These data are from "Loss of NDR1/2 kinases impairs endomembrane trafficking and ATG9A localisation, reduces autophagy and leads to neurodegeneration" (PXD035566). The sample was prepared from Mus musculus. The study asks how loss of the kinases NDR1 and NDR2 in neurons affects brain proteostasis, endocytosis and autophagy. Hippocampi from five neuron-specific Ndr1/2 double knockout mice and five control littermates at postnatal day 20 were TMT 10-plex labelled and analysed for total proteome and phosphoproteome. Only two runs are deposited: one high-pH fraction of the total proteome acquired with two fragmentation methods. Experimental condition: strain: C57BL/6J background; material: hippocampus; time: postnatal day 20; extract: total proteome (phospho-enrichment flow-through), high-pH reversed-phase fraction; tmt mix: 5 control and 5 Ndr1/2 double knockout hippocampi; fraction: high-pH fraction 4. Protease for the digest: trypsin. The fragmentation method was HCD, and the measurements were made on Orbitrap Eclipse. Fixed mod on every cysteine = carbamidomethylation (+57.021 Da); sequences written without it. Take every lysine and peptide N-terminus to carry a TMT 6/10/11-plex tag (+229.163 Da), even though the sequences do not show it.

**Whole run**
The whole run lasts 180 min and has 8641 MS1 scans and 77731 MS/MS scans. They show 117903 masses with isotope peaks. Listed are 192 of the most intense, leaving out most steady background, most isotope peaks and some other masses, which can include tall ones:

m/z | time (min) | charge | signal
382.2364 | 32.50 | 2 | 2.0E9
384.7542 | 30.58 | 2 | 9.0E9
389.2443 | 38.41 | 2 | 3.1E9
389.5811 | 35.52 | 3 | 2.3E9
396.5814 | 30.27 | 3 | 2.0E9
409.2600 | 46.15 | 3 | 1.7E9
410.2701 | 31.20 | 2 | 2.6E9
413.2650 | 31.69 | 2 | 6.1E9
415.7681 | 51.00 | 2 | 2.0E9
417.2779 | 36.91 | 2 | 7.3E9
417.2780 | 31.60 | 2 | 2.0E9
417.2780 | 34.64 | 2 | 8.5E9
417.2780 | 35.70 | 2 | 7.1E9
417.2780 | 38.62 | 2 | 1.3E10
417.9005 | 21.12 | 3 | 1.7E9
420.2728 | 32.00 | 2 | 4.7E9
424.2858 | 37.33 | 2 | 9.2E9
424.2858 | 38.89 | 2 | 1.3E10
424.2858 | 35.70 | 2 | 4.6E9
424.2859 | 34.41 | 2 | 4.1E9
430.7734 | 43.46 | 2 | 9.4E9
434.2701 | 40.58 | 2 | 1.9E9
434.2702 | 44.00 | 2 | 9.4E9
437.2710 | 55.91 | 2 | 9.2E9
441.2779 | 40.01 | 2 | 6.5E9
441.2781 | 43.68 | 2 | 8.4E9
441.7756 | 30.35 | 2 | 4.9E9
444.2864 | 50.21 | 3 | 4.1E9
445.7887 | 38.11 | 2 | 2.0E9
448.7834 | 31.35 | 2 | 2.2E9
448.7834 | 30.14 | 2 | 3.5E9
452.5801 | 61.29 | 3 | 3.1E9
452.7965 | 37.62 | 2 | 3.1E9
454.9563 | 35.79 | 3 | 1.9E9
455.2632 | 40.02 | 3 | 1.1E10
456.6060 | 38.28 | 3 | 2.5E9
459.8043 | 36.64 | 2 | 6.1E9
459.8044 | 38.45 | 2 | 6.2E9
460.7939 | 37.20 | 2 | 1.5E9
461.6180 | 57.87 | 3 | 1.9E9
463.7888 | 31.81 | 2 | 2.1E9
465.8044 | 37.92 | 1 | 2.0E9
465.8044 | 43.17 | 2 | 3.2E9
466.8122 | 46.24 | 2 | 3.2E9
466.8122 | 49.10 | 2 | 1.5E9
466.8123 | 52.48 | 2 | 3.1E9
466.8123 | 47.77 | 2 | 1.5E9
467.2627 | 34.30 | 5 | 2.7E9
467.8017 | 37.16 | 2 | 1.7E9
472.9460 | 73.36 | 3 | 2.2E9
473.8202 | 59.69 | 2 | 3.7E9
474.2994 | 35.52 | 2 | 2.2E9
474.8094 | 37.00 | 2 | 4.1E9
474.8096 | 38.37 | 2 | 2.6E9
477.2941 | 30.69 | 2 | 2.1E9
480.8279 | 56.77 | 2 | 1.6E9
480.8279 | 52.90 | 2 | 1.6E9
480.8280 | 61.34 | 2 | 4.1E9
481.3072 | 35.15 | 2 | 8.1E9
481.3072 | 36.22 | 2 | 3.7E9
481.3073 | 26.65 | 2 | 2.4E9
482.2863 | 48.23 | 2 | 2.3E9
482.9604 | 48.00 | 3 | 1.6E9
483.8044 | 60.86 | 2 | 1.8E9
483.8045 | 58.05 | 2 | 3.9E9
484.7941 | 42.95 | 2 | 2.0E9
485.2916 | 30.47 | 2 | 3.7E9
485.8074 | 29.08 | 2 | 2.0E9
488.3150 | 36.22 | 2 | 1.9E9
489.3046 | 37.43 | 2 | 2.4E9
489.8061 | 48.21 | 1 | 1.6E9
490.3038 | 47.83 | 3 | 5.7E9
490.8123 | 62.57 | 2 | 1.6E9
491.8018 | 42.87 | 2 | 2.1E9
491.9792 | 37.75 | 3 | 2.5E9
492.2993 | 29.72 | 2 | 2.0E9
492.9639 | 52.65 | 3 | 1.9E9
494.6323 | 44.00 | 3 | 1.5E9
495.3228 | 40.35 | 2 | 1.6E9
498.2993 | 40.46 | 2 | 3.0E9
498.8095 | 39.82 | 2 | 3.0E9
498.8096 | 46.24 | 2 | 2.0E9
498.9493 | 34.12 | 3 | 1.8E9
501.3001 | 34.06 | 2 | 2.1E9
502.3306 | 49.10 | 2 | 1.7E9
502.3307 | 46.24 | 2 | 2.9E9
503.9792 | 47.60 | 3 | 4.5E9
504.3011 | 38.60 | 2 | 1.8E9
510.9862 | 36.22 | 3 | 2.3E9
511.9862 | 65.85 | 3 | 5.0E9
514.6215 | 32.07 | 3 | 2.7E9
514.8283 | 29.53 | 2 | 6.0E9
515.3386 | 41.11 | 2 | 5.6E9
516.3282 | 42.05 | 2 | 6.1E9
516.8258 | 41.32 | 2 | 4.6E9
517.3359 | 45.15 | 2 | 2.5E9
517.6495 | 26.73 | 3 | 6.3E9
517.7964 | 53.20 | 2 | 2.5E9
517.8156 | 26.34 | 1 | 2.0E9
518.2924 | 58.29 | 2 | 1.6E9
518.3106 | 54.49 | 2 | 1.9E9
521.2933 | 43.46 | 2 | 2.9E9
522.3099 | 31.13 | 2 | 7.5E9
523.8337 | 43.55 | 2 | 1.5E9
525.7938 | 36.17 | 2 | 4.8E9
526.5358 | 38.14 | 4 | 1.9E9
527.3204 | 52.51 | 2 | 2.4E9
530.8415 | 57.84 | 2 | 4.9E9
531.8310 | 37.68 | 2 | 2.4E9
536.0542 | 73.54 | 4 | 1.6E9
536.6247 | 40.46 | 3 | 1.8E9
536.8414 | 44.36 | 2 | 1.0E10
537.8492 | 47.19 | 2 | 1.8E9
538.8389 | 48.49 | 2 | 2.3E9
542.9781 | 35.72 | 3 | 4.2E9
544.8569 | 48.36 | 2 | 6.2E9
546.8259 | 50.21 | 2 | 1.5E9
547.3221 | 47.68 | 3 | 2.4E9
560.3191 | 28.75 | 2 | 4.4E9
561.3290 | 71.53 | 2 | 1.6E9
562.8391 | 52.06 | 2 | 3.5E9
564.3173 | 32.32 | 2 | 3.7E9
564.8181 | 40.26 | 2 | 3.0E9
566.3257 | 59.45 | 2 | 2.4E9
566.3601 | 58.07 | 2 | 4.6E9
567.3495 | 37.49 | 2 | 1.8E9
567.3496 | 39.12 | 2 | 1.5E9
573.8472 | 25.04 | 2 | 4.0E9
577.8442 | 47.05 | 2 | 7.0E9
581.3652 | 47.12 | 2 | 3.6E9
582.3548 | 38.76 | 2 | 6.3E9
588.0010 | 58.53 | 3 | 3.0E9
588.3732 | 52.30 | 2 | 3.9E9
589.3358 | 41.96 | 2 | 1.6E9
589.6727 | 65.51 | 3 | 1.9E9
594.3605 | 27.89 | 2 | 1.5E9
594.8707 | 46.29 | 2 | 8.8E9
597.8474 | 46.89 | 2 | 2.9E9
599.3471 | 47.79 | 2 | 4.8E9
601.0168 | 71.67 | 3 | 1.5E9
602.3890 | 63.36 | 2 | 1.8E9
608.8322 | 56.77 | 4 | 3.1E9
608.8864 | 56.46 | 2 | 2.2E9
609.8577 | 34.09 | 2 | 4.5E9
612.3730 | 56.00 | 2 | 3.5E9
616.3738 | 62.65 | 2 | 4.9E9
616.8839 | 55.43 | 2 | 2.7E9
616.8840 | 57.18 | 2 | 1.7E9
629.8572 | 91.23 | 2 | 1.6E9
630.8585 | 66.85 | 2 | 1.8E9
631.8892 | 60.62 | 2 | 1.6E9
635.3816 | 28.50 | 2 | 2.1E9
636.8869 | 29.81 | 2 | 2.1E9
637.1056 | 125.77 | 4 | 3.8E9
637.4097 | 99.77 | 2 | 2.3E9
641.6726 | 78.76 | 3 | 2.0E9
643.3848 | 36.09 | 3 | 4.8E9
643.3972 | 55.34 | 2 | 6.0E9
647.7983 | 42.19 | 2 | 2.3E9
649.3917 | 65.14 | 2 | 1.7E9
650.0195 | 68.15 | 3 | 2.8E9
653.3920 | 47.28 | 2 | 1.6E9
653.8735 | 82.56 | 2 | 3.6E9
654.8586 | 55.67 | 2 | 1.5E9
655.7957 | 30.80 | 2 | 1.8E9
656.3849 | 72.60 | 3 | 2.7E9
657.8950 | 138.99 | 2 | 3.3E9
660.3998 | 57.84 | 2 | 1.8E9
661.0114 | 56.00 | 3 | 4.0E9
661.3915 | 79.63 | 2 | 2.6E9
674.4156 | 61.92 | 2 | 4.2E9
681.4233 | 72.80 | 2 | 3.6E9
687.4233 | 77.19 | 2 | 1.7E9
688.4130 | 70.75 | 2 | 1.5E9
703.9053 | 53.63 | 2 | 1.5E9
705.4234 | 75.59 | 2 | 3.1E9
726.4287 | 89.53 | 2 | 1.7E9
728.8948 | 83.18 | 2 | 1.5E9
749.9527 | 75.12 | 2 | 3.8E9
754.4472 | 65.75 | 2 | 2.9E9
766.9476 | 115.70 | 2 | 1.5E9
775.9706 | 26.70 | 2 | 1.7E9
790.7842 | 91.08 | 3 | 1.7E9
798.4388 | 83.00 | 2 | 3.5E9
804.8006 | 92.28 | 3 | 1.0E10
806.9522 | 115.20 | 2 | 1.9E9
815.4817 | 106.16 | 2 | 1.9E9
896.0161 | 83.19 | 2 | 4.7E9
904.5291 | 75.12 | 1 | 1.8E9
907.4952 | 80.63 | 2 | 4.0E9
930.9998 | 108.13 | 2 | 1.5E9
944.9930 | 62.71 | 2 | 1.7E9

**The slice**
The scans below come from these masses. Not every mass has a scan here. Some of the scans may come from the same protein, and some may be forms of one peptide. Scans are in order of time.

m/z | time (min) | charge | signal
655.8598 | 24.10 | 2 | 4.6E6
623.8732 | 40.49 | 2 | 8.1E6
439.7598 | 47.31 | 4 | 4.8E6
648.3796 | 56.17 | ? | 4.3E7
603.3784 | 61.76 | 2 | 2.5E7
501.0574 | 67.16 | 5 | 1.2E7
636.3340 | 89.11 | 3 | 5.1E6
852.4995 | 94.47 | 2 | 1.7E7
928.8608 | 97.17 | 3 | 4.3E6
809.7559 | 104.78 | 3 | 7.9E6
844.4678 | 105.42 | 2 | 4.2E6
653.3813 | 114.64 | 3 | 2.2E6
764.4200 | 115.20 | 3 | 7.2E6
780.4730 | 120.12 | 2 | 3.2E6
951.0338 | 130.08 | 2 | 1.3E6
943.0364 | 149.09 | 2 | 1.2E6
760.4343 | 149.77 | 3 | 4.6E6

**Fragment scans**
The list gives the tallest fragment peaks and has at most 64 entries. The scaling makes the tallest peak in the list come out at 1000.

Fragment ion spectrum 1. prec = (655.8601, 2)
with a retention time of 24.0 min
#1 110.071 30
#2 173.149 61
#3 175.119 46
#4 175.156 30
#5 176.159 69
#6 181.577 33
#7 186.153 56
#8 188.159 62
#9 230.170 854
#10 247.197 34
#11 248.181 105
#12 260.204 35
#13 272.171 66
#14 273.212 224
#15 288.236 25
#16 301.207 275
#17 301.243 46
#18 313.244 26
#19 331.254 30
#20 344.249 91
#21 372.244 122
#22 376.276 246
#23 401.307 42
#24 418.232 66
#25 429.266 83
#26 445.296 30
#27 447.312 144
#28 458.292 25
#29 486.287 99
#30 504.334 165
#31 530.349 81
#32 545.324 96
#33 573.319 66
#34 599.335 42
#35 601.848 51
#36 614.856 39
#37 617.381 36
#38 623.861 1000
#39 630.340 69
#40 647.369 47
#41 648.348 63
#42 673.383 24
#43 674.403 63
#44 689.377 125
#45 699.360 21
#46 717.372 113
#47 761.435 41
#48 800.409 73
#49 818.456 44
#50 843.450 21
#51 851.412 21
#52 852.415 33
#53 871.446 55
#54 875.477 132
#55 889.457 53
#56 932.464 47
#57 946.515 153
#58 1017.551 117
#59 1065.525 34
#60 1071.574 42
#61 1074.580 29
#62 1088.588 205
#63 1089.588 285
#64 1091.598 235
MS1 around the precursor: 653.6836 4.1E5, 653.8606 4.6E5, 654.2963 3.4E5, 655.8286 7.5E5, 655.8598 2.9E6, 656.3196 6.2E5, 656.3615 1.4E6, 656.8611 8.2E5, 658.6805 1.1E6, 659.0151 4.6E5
Best match: AAGGSGSM(ox)AK (prob. 99%)
From: Neuron navigator 1 (Nav1, Q8CH77)
Matched peaks:
- 376.276: y1 +K
- 447.312: y2 +A
- 301.207: b1 +A
- 372.244: b2 +A
- 429.266: b3 +G
- 486.287: b4 +G
- 573.319: b5 +S
- 630.340: b6 +G
- 717.372: b7 +S
- 530.349: y3-CH4SO
- 617.381: y4-CH4SO
- 674.403: y5-CH4SO
- 761.435: y6-CH4SO
- 818.456: y7-CH4SO
- 875.477: y8-CH4SO
- 946.515: y9-CH4SO
- 699.360: b7-H2O
- 800.409: b8-CH4SO
- 871.446: b9-CH4SO
- 273.212: a1
- 344.249: a2
- 458.292: a4
- 545.324: a5
- 689.377: a7
- 623.861: parent-CH4SO 2+
- 230.170: cleaved tag

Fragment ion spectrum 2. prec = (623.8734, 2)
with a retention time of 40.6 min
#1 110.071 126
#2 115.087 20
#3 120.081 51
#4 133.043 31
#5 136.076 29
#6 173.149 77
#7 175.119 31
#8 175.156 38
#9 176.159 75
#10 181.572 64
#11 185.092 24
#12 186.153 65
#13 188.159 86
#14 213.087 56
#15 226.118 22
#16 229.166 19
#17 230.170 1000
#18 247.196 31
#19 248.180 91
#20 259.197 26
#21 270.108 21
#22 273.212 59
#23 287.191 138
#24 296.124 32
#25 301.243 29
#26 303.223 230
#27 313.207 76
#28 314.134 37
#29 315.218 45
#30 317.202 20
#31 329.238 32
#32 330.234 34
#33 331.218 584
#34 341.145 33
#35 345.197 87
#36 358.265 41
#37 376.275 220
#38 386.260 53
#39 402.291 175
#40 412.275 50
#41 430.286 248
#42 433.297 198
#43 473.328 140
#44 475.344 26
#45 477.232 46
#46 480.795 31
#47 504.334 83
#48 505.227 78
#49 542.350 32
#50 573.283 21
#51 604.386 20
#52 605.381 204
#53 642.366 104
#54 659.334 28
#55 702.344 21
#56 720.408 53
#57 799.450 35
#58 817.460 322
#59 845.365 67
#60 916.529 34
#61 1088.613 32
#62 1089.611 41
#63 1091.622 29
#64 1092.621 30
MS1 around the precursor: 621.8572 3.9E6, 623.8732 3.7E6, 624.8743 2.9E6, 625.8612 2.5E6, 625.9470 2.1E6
Best match: TVPDTAGK (prob. 99%)
From: Opioid growth factor receptor-like protein 1 (Ogfrl1, Q8VE52)
Matched peaks:
- 376.275: y1 +K
- 433.297: y2 +G
- 504.334: y3 +A
- 605.381: y4 +T
- 720.408: y5 +D
- 817.460: y6 +P
- 916.529: y7 +V
- 331.218: b1 +T
- 430.286: b2 +V
- 642.366: b4 +PD
- 358.265: y1-H2O
- 799.450: y6-H2O
- 412.275: b2-H2O
- 303.223: a1
- 402.291: a2
- 185.092: internal PD-CO
- 213.087: internal PD
- 296.124: internal PDT-H2O
- 314.134: internal PDT
- 230.170: cleaved tag

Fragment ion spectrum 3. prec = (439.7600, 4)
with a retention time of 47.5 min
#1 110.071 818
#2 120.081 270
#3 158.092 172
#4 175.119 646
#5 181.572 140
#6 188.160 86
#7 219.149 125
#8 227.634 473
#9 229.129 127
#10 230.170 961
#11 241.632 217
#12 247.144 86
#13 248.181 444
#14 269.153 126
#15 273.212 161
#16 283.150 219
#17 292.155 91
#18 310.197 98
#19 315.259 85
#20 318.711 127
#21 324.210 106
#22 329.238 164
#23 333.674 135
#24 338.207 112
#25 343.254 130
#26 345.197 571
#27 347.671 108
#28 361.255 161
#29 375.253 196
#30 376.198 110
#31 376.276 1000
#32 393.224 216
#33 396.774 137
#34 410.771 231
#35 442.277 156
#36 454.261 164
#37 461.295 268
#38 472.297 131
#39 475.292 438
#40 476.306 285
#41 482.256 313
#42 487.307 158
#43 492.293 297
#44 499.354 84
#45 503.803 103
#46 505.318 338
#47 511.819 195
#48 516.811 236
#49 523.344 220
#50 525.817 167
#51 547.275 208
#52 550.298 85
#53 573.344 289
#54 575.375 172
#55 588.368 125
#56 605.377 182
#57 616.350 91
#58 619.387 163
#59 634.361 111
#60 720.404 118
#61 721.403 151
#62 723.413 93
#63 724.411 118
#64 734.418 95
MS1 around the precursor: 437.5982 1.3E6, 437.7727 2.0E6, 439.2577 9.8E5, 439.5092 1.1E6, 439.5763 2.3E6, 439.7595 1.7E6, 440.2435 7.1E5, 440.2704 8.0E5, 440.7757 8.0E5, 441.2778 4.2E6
Best match: LRHLAETAEEK via the M+1 peak (prob. 99%)
From: Neuron navigator 1 (Nav1, Q8CH77)
Matched peaks:
- 376.276: y1 +K
- 505.318: y2 +E
- 634.361: y3 +E
- 343.254: b1 +L
- 499.354: b2 +R
- 318.711: b3 2+ +H
- 375.253: b4 2+ +L
- 410.771: b5 2+ +A
- 475.292: b6 2+ +E
- 525.817: b7 2+ +T
- 487.307: y2-H2O
- 616.350: y3-H2O
- 619.387: b3-NH3
- 310.197: b3-NH3 2+
- 516.811: b7-H2O 2+
- 315.259: a1
- 110.071: immonium H
- 230.170: cleaved tag

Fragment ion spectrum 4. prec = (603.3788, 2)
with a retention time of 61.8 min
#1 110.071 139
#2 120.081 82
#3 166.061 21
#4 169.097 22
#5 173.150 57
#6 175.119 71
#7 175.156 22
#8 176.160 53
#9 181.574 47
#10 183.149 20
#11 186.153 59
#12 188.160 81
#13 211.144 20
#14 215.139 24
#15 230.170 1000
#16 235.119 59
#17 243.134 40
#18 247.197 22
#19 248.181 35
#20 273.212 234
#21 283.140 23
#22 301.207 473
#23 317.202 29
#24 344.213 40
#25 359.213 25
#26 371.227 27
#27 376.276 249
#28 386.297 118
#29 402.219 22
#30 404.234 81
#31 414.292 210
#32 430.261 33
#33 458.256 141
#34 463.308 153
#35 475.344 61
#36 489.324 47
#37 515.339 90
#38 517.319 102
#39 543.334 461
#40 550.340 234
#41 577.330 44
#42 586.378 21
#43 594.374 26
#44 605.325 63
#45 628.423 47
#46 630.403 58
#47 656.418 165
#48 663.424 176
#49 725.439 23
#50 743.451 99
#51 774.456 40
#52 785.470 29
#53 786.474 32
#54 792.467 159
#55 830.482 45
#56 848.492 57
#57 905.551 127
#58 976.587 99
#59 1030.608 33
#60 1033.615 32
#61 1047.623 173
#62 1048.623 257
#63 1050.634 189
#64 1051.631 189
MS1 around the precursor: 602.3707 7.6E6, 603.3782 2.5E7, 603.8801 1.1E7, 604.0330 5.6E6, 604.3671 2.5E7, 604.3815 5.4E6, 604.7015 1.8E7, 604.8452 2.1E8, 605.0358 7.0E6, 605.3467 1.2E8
Best match: AIELSSK (prob. 95%)
From: Syntaxin-binding protein 5 (Stxbp5, Q8K400)
Matched peaks:
- 376.276: y1 +K
- 463.308: y2 +S
- 550.340: y3 +S
- 663.424: y4 +L
- 792.467: y5 +E
- 905.551: y6 +I
- 301.207: b1 +A
- 414.292: b2 +I
- 543.334: b3 +E
- 656.418: b4 +L
- 743.451: b5 +S
- 830.482: b6 +S
- 774.456: y5-H2O
- 725.439: b5-H2O
- 273.212: a1
- 386.297: a2
- 515.339: a3
- 628.423: a4
- 594.374: parent-H2O 2+
- 215.139: internal IE-CO
- 243.134: internal IE
- 230.170: cleaved tag

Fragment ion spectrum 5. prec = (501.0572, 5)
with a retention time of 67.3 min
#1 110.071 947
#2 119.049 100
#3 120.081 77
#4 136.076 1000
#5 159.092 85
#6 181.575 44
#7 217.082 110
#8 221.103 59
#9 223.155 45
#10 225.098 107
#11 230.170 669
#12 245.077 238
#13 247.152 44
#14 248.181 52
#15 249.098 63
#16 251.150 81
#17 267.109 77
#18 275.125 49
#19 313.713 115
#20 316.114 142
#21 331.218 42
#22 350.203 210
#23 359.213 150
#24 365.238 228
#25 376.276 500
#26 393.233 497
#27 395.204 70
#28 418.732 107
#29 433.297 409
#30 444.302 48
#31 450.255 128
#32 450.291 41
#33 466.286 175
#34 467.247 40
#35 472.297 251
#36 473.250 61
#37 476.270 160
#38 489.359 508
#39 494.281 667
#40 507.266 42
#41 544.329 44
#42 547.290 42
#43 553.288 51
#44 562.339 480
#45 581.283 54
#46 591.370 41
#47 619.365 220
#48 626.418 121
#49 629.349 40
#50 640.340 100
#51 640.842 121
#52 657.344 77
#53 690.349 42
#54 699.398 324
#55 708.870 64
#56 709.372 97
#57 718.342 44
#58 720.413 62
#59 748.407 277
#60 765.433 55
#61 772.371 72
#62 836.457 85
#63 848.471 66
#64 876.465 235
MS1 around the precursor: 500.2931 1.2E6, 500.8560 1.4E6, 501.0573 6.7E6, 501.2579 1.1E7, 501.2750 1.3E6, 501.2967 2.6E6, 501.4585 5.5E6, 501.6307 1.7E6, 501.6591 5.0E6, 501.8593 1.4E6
Best match: YTYDEAIHSVAWHHEGK (prob. 99%)
From: Syntaxin-binding protein 5 (Stxbp5, Q8K400)
Matched peaks:
- 376.276: y1 +K
- 433.297: y2 +G
- 562.339: y3 +E
- 699.398: y4 +H
- 350.203: y4 2+
- 836.457: y5 +H
- 418.732: y5 2+
- 547.290: y7 2+ +AW
- 640.340: y9 2+ +SV
- 708.870: y10 2+ +H
- 393.233: b1 +Y
- 494.281: b2 +T
- 657.344: b3 +Y
- 772.371: b4 +D
- 544.329: y3-H2O
- 476.270: b2-H2O
- 365.238: a1
- 466.286: a2
- 629.349: a3
- 217.082: internal DE-CO
- 223.155: internal IH-CO
- 225.098: internal HS
- 245.077: internal DE
- 249.098: internal HE-H2O
- 251.150: internal IH
- 267.109: internal HE
- 275.125: internal HH
- 316.114: internal DEA
- 395.204: internal HSVA
- 110.071: immonium H
- 136.076: immonium Y
- 159.092: immonium W
- 230.170: cleaved tag
- 640.842: y9 2+ 13C
- 709.372: y10 2+ 13C

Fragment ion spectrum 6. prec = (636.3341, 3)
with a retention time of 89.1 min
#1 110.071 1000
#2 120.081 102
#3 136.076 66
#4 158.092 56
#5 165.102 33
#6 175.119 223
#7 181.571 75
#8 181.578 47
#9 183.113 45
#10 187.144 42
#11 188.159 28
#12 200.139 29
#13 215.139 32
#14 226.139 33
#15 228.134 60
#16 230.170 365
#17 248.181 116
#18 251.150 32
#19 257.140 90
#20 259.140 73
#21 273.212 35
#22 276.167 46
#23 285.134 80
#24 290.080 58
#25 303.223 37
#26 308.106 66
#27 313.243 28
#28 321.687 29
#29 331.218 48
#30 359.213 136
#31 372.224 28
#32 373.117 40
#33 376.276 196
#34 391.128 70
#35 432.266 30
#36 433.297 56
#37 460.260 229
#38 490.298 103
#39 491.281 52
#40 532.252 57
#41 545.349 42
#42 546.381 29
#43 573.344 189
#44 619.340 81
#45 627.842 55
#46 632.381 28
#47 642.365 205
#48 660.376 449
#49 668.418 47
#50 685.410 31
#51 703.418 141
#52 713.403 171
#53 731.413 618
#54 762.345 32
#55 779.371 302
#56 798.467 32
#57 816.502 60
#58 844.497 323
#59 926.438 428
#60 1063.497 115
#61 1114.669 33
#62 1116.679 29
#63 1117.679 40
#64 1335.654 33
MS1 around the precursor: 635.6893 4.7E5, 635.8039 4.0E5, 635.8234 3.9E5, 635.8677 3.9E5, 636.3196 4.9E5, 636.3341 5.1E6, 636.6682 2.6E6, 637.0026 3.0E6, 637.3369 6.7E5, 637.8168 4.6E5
Best match: ETISALHFCETLTR (prob. 99%)
From: Syntaxin-binding protein 5 (Stxbp5, Q8K400)
Matched peaks:
- 175.119: y1 +R
- 276.167: y2 +T
- 490.298: y4 +TL
- 619.340: y5 +E
- 779.371: y6 +C
- 926.438: y7 +F
- 1063.497: y8 +H
- 532.252: y8 2+
- 359.213: b1 +E
- 460.260: b2 +T
- 573.344: b3 +I
- 660.376: b4 +S
- 731.413: b5 +A
- 844.497: b6 +L
- 491.281: b7 2+ +H
- 158.092: y1-NH3
- 259.140: y2-NH3
- 372.224: y3-NH3
- 762.345: y6-NH3
- 642.365: b4-H2O
- 713.403: b5-H2O
- 331.218: a1
- 432.266: a2
- 545.349: a3
- 632.381: a4
- 703.418: a5
- 816.502: a6
- 187.144: internal TI-CO
- 215.139: internal TI
- 251.150: internal LH
- 257.140: internal HF-CO
- 285.134: internal HF
- 290.080: internal CE
- 308.106: internal FC
- 373.117: internal CET-H2O
- 391.128: internal CET
- 110.071: immonium H
- 120.081: immonium F
- 230.170: cleaved tag

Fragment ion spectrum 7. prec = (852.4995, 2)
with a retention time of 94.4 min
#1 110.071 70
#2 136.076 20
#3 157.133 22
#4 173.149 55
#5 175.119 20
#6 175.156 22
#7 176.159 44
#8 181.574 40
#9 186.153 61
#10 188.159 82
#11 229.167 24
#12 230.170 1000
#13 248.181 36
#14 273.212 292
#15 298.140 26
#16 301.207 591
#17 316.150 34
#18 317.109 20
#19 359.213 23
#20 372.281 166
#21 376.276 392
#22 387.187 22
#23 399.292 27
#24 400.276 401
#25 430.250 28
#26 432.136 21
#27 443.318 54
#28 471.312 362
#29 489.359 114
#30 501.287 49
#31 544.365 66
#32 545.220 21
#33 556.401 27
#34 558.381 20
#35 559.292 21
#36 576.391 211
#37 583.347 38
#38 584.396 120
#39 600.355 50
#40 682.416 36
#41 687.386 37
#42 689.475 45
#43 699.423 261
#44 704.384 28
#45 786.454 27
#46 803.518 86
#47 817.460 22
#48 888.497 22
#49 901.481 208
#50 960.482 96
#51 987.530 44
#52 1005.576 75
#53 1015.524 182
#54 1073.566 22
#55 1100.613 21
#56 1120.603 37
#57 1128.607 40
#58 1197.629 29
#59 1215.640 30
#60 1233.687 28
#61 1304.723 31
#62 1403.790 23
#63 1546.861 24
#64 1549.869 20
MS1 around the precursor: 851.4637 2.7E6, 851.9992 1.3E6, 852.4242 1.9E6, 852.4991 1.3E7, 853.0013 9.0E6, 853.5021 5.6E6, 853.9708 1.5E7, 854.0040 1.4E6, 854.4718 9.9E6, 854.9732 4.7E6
Best match: AVALDSDNISLK (prob. 99%)
From: Neuron navigator 1 (Nav1, Q8CH77)
Matched peaks:
- 376.276: y1 +K
- 489.359: y2 +L
- 576.391: y3 +S
- 689.475: y4 +I
- 803.518: y5 +N
- 1005.576: y7 +SD
- 1120.603: y8 +D
- 1233.687: y9 +L
- 1304.723: y10 +A
- 1403.790: y11 +V
- 301.207: b1 +A
- 400.276: b2 +V
- 471.312: b3 +A
- 584.396: b4 +L
- 699.423: b5 +D
- 786.454: b6 +S
- 901.481: b7 +D
- 1015.524: b8 +N
- 1128.607: b9 +I
- 1215.640: b10 +S
- 558.381: y3-H2O
- 1197.629: b10-H2O
- 273.212: a1
- 372.281: a2
- 443.318: a3
- 556.401: a4
- 987.530: a8
- 1100.613: a9
- 298.140: internal LDS-H2O
- 316.150: internal LDS
- 317.109: internal SDN
- 387.187: internal ALDS
- 432.136: internal DSDN
- 230.170: cleaved tag

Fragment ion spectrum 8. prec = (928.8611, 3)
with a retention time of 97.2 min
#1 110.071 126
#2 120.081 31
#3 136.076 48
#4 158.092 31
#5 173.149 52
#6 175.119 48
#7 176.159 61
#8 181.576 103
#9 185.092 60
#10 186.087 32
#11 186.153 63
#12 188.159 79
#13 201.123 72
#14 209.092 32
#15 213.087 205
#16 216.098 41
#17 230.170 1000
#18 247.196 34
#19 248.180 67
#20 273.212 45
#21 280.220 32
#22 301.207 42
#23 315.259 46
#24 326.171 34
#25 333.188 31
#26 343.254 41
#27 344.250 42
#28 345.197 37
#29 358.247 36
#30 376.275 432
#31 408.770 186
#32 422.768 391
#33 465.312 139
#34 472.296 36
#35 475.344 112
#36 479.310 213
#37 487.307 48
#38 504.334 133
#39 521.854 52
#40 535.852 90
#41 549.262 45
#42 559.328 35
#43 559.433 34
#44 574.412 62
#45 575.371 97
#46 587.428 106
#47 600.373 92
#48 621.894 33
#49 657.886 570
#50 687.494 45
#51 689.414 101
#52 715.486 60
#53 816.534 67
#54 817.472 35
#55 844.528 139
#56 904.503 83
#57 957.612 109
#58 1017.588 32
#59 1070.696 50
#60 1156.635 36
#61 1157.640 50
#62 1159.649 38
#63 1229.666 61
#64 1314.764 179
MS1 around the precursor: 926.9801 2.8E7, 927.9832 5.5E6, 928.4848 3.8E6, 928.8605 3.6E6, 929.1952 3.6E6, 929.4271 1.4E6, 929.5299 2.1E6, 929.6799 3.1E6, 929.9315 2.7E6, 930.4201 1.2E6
Best match: KQELIEDLQPDISQNAQK (prob. 99%)
From: Protein Hook homolog 1 (Hook1, Q8BIL5)
Matched peaks:
- 376.275: y1 +K
- 504.334: y2 +Q
- 575.371: y3 +A
- 689.414: y4 +N
- 817.472: y5 +Q
- 904.503: y6 +S
- 1017.588: y7 +I
- 1229.666: y9 +PD
- 587.428: b1 +K
- 715.486: b2 +Q
- 358.247: b2 2+
- 844.528: b3 +E
- 422.768: b3 2+
- 957.612: b4 +L
- 479.310: b4 2+
- 1070.696: b5 +I
- 535.852: b5 2+
- 600.373: b6 2+ +E
- 1314.764: b7 +D
- 657.886: b7 2+
- 487.307: y2-NH3
- 559.433: a1
- 687.494: a2
- 816.534: a3
- 158.092: internal NA-CO
- 185.092: internal PD-CO
- 186.087: internal NA
- 201.123: internal IS
- 213.087: internal PD
- 216.098: internal SQ
- 326.171: internal PDI
- 230.170: cleaved tag

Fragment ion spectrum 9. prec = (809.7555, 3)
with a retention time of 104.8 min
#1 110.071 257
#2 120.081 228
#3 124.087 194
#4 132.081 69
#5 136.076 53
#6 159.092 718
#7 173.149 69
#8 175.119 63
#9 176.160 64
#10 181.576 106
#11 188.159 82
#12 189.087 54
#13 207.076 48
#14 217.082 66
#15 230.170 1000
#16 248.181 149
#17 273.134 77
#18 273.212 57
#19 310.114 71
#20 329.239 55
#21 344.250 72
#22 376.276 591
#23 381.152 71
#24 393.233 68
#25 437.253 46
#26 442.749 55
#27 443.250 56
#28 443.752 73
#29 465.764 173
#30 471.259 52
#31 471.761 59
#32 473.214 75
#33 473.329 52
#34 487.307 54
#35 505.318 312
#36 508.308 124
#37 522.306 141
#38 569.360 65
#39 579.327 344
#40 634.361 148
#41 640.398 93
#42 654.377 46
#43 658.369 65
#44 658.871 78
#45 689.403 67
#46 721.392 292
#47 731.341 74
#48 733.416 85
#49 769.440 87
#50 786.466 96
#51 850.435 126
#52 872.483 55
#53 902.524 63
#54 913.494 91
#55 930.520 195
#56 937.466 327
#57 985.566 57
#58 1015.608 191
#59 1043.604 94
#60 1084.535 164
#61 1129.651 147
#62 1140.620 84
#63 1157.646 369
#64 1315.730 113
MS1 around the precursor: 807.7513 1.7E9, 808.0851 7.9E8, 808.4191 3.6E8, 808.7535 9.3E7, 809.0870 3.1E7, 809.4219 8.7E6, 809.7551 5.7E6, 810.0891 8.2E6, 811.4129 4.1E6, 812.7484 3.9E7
Best match: RSLAESGLNWFSESEEK (prob. 99%)
From: Neuron navigator 1 (Nav1, Q8CH77)
Matched peaks:
- 376.276: y1 +K
- 505.318: y2 +E
- 634.361: y3 +E
- 721.392: y4 +S
- 850.435: y5 +E
- 937.466: y6 +S
- 1084.535: y7 +F
- 786.466: b5
- 437.253: b6 2+ +S
- 930.520: b7 +G
- 465.764: b7 2+
- 1043.604: b8 +L
- 522.306: b8 2+
- 1157.646: b9 +N
- 579.327: b9 2+
- 487.307: y2-H2O
- 569.360: b3-NH3
- 640.398: b4-NH3
- 769.440: b5-NH3
- 913.494: b7-NH3
- 1140.620: b9-NH3
- 902.524: a7
- 1015.608: a8
- 1129.651: a9
- 189.087: internal ES-CO
- 217.082: internal ES
- 120.081: immonium F
- 159.092: immonium W
- 230.170: cleaved tag

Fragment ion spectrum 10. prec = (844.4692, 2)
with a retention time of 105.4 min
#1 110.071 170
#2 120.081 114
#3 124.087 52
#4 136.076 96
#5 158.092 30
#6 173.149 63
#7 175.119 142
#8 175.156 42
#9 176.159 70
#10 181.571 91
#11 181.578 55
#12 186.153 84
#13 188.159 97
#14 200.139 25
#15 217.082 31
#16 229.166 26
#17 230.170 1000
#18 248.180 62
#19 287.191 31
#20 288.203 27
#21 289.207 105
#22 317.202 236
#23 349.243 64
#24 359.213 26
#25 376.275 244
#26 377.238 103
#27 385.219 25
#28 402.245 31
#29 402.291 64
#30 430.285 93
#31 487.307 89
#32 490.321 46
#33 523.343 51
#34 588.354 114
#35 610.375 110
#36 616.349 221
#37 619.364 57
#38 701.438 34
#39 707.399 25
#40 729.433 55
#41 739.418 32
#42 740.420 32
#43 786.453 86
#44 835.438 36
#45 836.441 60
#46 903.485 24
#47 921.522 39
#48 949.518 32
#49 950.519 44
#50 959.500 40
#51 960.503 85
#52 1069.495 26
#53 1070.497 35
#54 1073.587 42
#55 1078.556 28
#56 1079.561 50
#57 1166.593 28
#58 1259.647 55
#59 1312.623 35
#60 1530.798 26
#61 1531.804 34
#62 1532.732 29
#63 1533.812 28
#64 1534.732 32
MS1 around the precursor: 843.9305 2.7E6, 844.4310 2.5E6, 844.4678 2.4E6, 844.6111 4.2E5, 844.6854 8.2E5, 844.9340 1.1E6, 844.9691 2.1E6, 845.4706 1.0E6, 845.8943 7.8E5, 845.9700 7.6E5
Best match: SLGELGYESFK (prob. 99%)
From: Opioid growth factor receptor-like protein 1 (Ogfrl1, Q8VE52)
Matched peaks:
- 376.275: y1 +K
- 523.343: y2 +F
- 610.375: y3 +S
- 739.418: y4 +E
- 959.500: y6 +GY
- 317.202: b1 +S
- 430.285: b2 +L
- 487.307: b3 +G
- 616.349: b4 +E
- 729.433: b5 +L
- 786.453: b6 +G
- 949.518: b7 +Y
- 1078.556: b8 +E
- 289.207: a1
- 402.291: a2
- 588.354: a4
- 701.438: a5
- 921.522: a7
- 120.081: immonium F
- 136.076: immonium Y
- 230.170: cleaved tag

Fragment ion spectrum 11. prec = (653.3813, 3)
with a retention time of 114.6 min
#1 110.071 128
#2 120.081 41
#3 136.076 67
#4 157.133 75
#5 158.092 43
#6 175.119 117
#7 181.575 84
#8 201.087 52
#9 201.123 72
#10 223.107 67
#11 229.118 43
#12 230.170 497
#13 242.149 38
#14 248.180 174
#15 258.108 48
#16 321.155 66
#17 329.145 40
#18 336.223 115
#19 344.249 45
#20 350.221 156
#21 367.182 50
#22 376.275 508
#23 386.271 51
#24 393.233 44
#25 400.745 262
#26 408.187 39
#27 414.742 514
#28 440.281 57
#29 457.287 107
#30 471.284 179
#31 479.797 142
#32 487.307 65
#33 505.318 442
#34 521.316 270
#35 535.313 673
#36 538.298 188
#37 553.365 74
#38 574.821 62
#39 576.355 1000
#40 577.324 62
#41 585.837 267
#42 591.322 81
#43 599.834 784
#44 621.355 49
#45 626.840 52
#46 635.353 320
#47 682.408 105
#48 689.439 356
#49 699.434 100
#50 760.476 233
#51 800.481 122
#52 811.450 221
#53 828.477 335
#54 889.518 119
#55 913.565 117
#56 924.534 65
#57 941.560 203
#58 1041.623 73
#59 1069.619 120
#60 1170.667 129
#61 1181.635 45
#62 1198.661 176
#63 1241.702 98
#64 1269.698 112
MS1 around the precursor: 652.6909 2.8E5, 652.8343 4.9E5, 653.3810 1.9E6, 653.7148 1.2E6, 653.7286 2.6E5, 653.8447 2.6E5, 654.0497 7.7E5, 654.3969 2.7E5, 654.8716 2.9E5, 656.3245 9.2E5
Best match: RALEELQEAIAEK (prob. 99%)
From: Protein Hook homolog 1 (Hook1, Q8BIL5)
Matched peaks:
- 376.275: y1 +K
- 505.318: y2 +E
- 576.355: y3 +A
- 689.439: y4 +I
- 760.476: y5 +A
- 889.518: y6 +E
- 386.271: b1 +R
- 699.434: b4 +ALE
- 350.221: b4 2+
- 828.477: b5 +E
- 414.742: b5 2+
- 941.560: b6 +L
- 471.284: b6 2+
- 1069.619: b7 +Q
- 535.313: b7 2+
- 1198.661: b8 +E
- 599.834: b8 2+
- 1269.698: b9 +A
- 635.353: b9 2+
- 487.307: y2-H2O
- 1241.702: y9-H2O
- 621.355: y9-H2O 2+
- 440.281: b2-NH3
- 553.365: b3-NH3
- 682.408: b4-NH3
- 811.450: b5-NH3
- 924.534: b6-NH3
- 1181.635: b8-NH3
- 591.322: b8-NH3 2+
- 626.840: b9-NH3 2+
- 800.481: a5
- 913.565: a6
- 1041.623: a7
- 1170.667: a8
- 201.087: internal EA
- 242.149: internal LQ
- 258.108: internal QE
- 329.145: internal QEA
- 230.170: cleaved tag

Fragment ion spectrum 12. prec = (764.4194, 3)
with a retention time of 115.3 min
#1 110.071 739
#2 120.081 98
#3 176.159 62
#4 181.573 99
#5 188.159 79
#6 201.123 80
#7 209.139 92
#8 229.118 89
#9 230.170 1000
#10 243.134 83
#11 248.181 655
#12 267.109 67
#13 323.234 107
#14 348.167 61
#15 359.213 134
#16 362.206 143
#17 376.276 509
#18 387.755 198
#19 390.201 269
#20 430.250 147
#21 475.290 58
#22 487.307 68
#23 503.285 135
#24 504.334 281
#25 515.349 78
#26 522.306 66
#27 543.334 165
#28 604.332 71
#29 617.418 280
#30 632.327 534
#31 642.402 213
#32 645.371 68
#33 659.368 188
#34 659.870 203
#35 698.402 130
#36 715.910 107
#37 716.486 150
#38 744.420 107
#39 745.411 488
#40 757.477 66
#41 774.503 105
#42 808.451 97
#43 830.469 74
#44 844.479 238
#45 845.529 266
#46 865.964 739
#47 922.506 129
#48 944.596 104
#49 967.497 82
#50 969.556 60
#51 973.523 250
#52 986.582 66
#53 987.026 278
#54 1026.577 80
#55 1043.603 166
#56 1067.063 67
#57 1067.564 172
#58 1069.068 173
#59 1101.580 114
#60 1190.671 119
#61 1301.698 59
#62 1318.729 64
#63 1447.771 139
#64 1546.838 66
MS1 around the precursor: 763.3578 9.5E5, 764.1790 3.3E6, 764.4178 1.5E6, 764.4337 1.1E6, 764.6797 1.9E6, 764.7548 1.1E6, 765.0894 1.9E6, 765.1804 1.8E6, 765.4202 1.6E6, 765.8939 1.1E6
Best match: CLELVEQFGPDELRK (prob. 99%)
From: FAST kinase domain-containing protein 4 (Tbrg4, Q91YM4)
Matched peaks:
- 376.276: y1 +K
- 323.234: y3 2+ +LR
- 774.503: y4 +E
- 387.755: y4 2+
- 986.582: y6 +PD
- 1043.603: y7 +G
- 522.306: y7 2+
- 1190.671: y8 +F
- 1318.729: y9 +Q
- 659.870: y9 2+
- 1447.771: y10 +E
- 1546.838: y11 +V
- 830.469: y12 2+ +L
- 390.201: b1 +C
- 503.285: b2 +L
- 632.327: b3 +E
- 745.411: b4 +L
- 844.479: b5 +V
- 973.523: b6 +E
- 1101.580: b7 +Q
- 515.349: y2-NH3
- 757.477: y4-NH3
- 969.556: y6-NH3
- 1026.577: y7-NH3
- 1301.698: y9-NH3
- 362.206: a1
- 475.290: a2
- 604.332: a3
- 120.081: immonium F
- 230.170: cleaved tag

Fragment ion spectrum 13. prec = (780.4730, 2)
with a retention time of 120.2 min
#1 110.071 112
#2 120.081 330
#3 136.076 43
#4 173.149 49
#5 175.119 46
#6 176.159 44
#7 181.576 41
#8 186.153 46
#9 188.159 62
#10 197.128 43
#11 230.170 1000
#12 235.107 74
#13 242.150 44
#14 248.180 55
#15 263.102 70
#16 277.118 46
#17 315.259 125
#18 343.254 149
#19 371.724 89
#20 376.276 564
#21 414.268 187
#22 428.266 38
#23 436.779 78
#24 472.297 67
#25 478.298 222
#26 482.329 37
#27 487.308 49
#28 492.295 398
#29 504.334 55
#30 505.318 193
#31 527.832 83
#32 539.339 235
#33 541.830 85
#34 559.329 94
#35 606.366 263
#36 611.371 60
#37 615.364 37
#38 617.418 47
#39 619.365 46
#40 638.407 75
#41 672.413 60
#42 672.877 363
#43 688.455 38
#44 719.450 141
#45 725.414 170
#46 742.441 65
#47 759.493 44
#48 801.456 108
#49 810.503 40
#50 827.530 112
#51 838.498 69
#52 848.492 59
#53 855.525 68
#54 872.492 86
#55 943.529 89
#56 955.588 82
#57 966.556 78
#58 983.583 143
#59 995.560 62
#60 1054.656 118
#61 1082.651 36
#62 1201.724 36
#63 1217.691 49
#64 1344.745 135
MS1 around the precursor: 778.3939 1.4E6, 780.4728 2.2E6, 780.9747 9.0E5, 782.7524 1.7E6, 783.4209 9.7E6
Best match: ISELEAALQK (prob. 98%)
From: Protein Hook homolog 1 (Hook1, Q8BIL5)
Matched peaks:
- 376.276: y1 +K
- 504.334: y2 +Q
- 617.418: y3 +L
- 688.455: y4 +A
- 759.493: y5 +A
- 1217.691: y9
- 343.254: b1 +I
- 559.329: b3 +SE
- 672.413: b4 +L
- 801.456: b5 +E
- 872.492: b6 +A
- 943.529: b7 +A
- 487.308: y2-NH3
- 315.259: a1
- 230.170: cleaved tag
Probable co-eluting peptide: IRENIQVFDFELTEK (3+, m/z 780.44): y2 505.318, y3 606.366, y4 719.450, b4 742.441, y5 848.492, b5 855.525, b6 983.583, y6 995.560, b7 1082.651, b9 1344.745

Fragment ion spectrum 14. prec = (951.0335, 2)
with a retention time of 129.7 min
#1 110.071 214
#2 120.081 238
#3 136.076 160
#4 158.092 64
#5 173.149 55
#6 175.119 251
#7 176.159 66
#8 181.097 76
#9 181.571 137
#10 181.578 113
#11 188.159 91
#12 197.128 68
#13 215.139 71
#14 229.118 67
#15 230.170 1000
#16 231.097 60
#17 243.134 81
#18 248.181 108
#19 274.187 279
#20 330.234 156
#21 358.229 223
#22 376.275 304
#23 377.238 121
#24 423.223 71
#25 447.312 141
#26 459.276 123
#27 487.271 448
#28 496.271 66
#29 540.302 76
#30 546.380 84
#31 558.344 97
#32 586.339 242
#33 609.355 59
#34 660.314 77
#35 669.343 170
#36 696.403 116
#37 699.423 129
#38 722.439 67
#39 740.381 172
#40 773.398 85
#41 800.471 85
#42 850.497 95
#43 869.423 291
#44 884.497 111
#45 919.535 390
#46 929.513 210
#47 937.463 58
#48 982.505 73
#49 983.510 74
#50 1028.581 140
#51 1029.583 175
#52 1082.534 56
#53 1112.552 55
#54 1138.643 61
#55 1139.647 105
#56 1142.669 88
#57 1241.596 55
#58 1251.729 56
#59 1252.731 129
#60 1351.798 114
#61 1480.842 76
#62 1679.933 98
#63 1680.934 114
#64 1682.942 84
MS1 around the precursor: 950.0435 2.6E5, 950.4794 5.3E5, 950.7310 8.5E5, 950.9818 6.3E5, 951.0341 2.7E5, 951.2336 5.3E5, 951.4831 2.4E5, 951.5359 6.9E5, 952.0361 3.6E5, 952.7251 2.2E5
Best match: QEVLTEVIPM(ox)LEVR (prob. 99%)
From: Syntaxin-binding protein 5 (Stxbp5, Q8K400)
Matched peaks:
- 175.119: y1 +R
- 274.187: y2 +V
- 358.229: b1 +Q
- 487.271: b2 +E
- 586.339: b3 +V
- 699.423: b4 +L
- 800.471: b5 +T
- 929.513: b6 +E
- 1028.581: b7 +V
- 158.092: y1-NH3
- 696.403: y6-CH4SO
- 1138.643: y10-CH4SO
- 1251.729: y11-CH4SO
- 330.234: a1
- 459.276: a2
- 558.344: a3
- 230.170: cleaved tag
- 1029.583: b7 13C
Probable co-eluting peptide: FYEAELEELDFQGATEESRQHINTWVAK (4+, m/z 950.48): y1 376.275, y2 447.312, b2 540.302, y3 546.380, b3 669.343, b4 740.381, b5 869.423, b6 982.505

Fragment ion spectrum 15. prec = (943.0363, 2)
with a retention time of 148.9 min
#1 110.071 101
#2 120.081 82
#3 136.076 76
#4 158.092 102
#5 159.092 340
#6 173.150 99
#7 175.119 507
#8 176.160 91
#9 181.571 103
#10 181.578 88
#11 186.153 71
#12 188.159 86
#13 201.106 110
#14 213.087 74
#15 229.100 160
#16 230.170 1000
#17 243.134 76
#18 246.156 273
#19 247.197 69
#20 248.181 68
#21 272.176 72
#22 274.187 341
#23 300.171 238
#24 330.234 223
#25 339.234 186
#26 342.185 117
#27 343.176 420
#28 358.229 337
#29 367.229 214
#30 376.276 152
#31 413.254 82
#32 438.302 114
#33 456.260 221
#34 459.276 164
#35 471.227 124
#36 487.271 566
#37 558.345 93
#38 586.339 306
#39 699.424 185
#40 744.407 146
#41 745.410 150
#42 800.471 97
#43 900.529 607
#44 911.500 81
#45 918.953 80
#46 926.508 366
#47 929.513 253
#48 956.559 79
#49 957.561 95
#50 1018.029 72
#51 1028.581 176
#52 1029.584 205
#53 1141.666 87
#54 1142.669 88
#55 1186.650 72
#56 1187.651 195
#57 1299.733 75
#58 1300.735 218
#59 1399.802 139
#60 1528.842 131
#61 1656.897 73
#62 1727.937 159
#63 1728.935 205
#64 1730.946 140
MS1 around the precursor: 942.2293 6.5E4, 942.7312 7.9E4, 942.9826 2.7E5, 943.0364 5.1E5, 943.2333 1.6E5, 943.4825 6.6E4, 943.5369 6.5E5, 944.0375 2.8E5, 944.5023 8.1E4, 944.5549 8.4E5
Against scan 14, the neutral mass is about 15.99 Da lighter. Recurring here: that scan's b2, b3, b4, b5, b6, b7, y1 and y2.
Best match: QEVLTEVIPMLEVR (prob. 99%)
From: Syntaxin-binding protein 5 (Stxbp5, Q8K400)
Matched peaks:
- 175.119: y1 +R
- 274.187: y2 +V
- 744.407: y6
- 956.559: y8 +VI
- 1186.650: y10 +TE
- 1299.733: y11 +L
- 358.229: b1 +Q
- 487.271: b2 +E
- 586.339: b3 +V
- 699.424: b4 +L
- 800.471: b5 +T
- 929.513: b6 +E
- 1028.581: b7 +V
- 1141.666: b8 +I
- 158.092: y1-NH3
- 911.500: b6-H2O
- 330.234: a1
- 459.276: a2
- 558.345: a3
- 342.185: internal IPM
- 471.227: internal PMLE
- 230.170: cleaved tag
- 957.561: y8 13C
- 1029.584: b7 13C
- 1142.669: b8 13C

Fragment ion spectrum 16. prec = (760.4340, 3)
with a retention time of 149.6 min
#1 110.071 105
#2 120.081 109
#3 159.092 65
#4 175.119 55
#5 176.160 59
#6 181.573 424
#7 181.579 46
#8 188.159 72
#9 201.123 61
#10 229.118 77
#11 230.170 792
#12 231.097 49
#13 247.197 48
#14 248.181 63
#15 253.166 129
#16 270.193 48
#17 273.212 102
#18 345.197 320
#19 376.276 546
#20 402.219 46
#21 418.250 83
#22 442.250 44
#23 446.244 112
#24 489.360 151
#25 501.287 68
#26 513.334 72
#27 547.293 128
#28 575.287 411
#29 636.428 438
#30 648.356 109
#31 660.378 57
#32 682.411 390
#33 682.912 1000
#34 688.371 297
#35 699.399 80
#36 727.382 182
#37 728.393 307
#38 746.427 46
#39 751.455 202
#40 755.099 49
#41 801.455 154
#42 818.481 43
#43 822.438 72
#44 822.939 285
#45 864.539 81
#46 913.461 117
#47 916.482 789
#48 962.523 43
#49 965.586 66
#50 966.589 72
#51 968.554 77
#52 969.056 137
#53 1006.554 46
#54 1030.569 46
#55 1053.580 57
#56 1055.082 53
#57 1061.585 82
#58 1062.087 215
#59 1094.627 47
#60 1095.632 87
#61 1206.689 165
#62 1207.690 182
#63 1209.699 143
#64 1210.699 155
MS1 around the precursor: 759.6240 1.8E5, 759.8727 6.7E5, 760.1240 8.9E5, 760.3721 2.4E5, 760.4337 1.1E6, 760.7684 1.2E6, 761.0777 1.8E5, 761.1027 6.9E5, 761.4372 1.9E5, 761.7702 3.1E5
Best match: DTELLDLRETIDFLK (prob. 99%)
From: Neuron navigator 1 (Nav1, Q8CH77)
Matched peaks:
- 376.276: y1 +K
- 489.360: y2 +L
- 636.428: y3 +F
- 751.455: y4 +D
- 864.539: y5 +I
- 965.586: y6 +T
- 1094.627: y7 +E
- 682.411: y9 2+ +LR
- 345.197: b1 +D
- 446.244: b2 +T
- 575.287: b3 +E
- 688.371: b4 +L
- 801.455: b5 +L
- 916.482: b6 +D
- 822.438: b12 2+
- 418.250: a2
- 547.293: a3
- 660.378: a4
- 201.123: internal LD-CO
- 229.118: internal LD
- 231.097: internal TE
- 270.193: internal LR
- 120.081: immonium F
- 230.170: cleaved tag
- 966.589: y6 13C

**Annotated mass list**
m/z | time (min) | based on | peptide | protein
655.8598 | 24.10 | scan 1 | AAGGSGSM(ox)AK | Nav1
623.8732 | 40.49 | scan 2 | TVPDTAGK | Ogfrl1
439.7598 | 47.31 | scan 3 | LRHLAETAEEK via the M+1 peak | Nav1
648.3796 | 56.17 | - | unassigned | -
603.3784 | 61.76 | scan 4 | AIELSSK | Stxbp5
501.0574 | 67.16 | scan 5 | YTYDEAIHSVAWHHEGK | Stxbp5
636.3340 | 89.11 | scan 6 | ETISALHFCETLTR | Stxbp5
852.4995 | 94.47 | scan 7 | AVALDSDNISLK | Nav1
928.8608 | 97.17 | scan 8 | KQELIEDLQPDISQNAQK | Hook1
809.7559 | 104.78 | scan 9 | RSLAESGLNWFSESEEK | Nav1
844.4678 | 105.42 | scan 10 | SLGELGYESFK | Ogfrl1
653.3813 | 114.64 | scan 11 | RALEELQEAIAEK | Hook1
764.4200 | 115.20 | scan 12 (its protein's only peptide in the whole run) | CLELVEQFGPDELRK | Tbrg4 (rests on one peptide)
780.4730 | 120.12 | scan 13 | ISELEAALQK | Hook1
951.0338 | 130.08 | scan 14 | QEVLTEVIPM(ox)LEVR | Stxbp5
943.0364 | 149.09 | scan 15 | QEVLTEVIPMLEVR | Stxbp5
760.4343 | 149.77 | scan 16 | DTELLDLRETIDFLK | Nav1

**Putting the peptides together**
- Scans 1, 3, 7, 9 and 16: 5 peptides of Neuron navigator 1 (Nav1, Q8CH77). These scans cover residues 52-61, 466-482, 747-758 and 1123-1148 of its 1875 residues.
- Scans 2 and 10: 2 peptides of Opioid growth factor receptor-like protein 1 (Ogfrl1, Q8VE52). These scans cover residues 246-256 and 411-418 of its 464 residues.
- Scans 4, 5, 6, 14 and 15: 4 peptides of Syntaxin-binding protein 5 (Stxbp5, Q8K400). These scans cover residues 187-193, 235-251, 534-547 and 793-806 of its 1152 residues.
- Scans 8, 11 and 13: 3 peptides of Protein Hook homolog 1 (Hook1, Q8BIL5). These scans cover residues 182-194 and 567-594 of its 728 residues.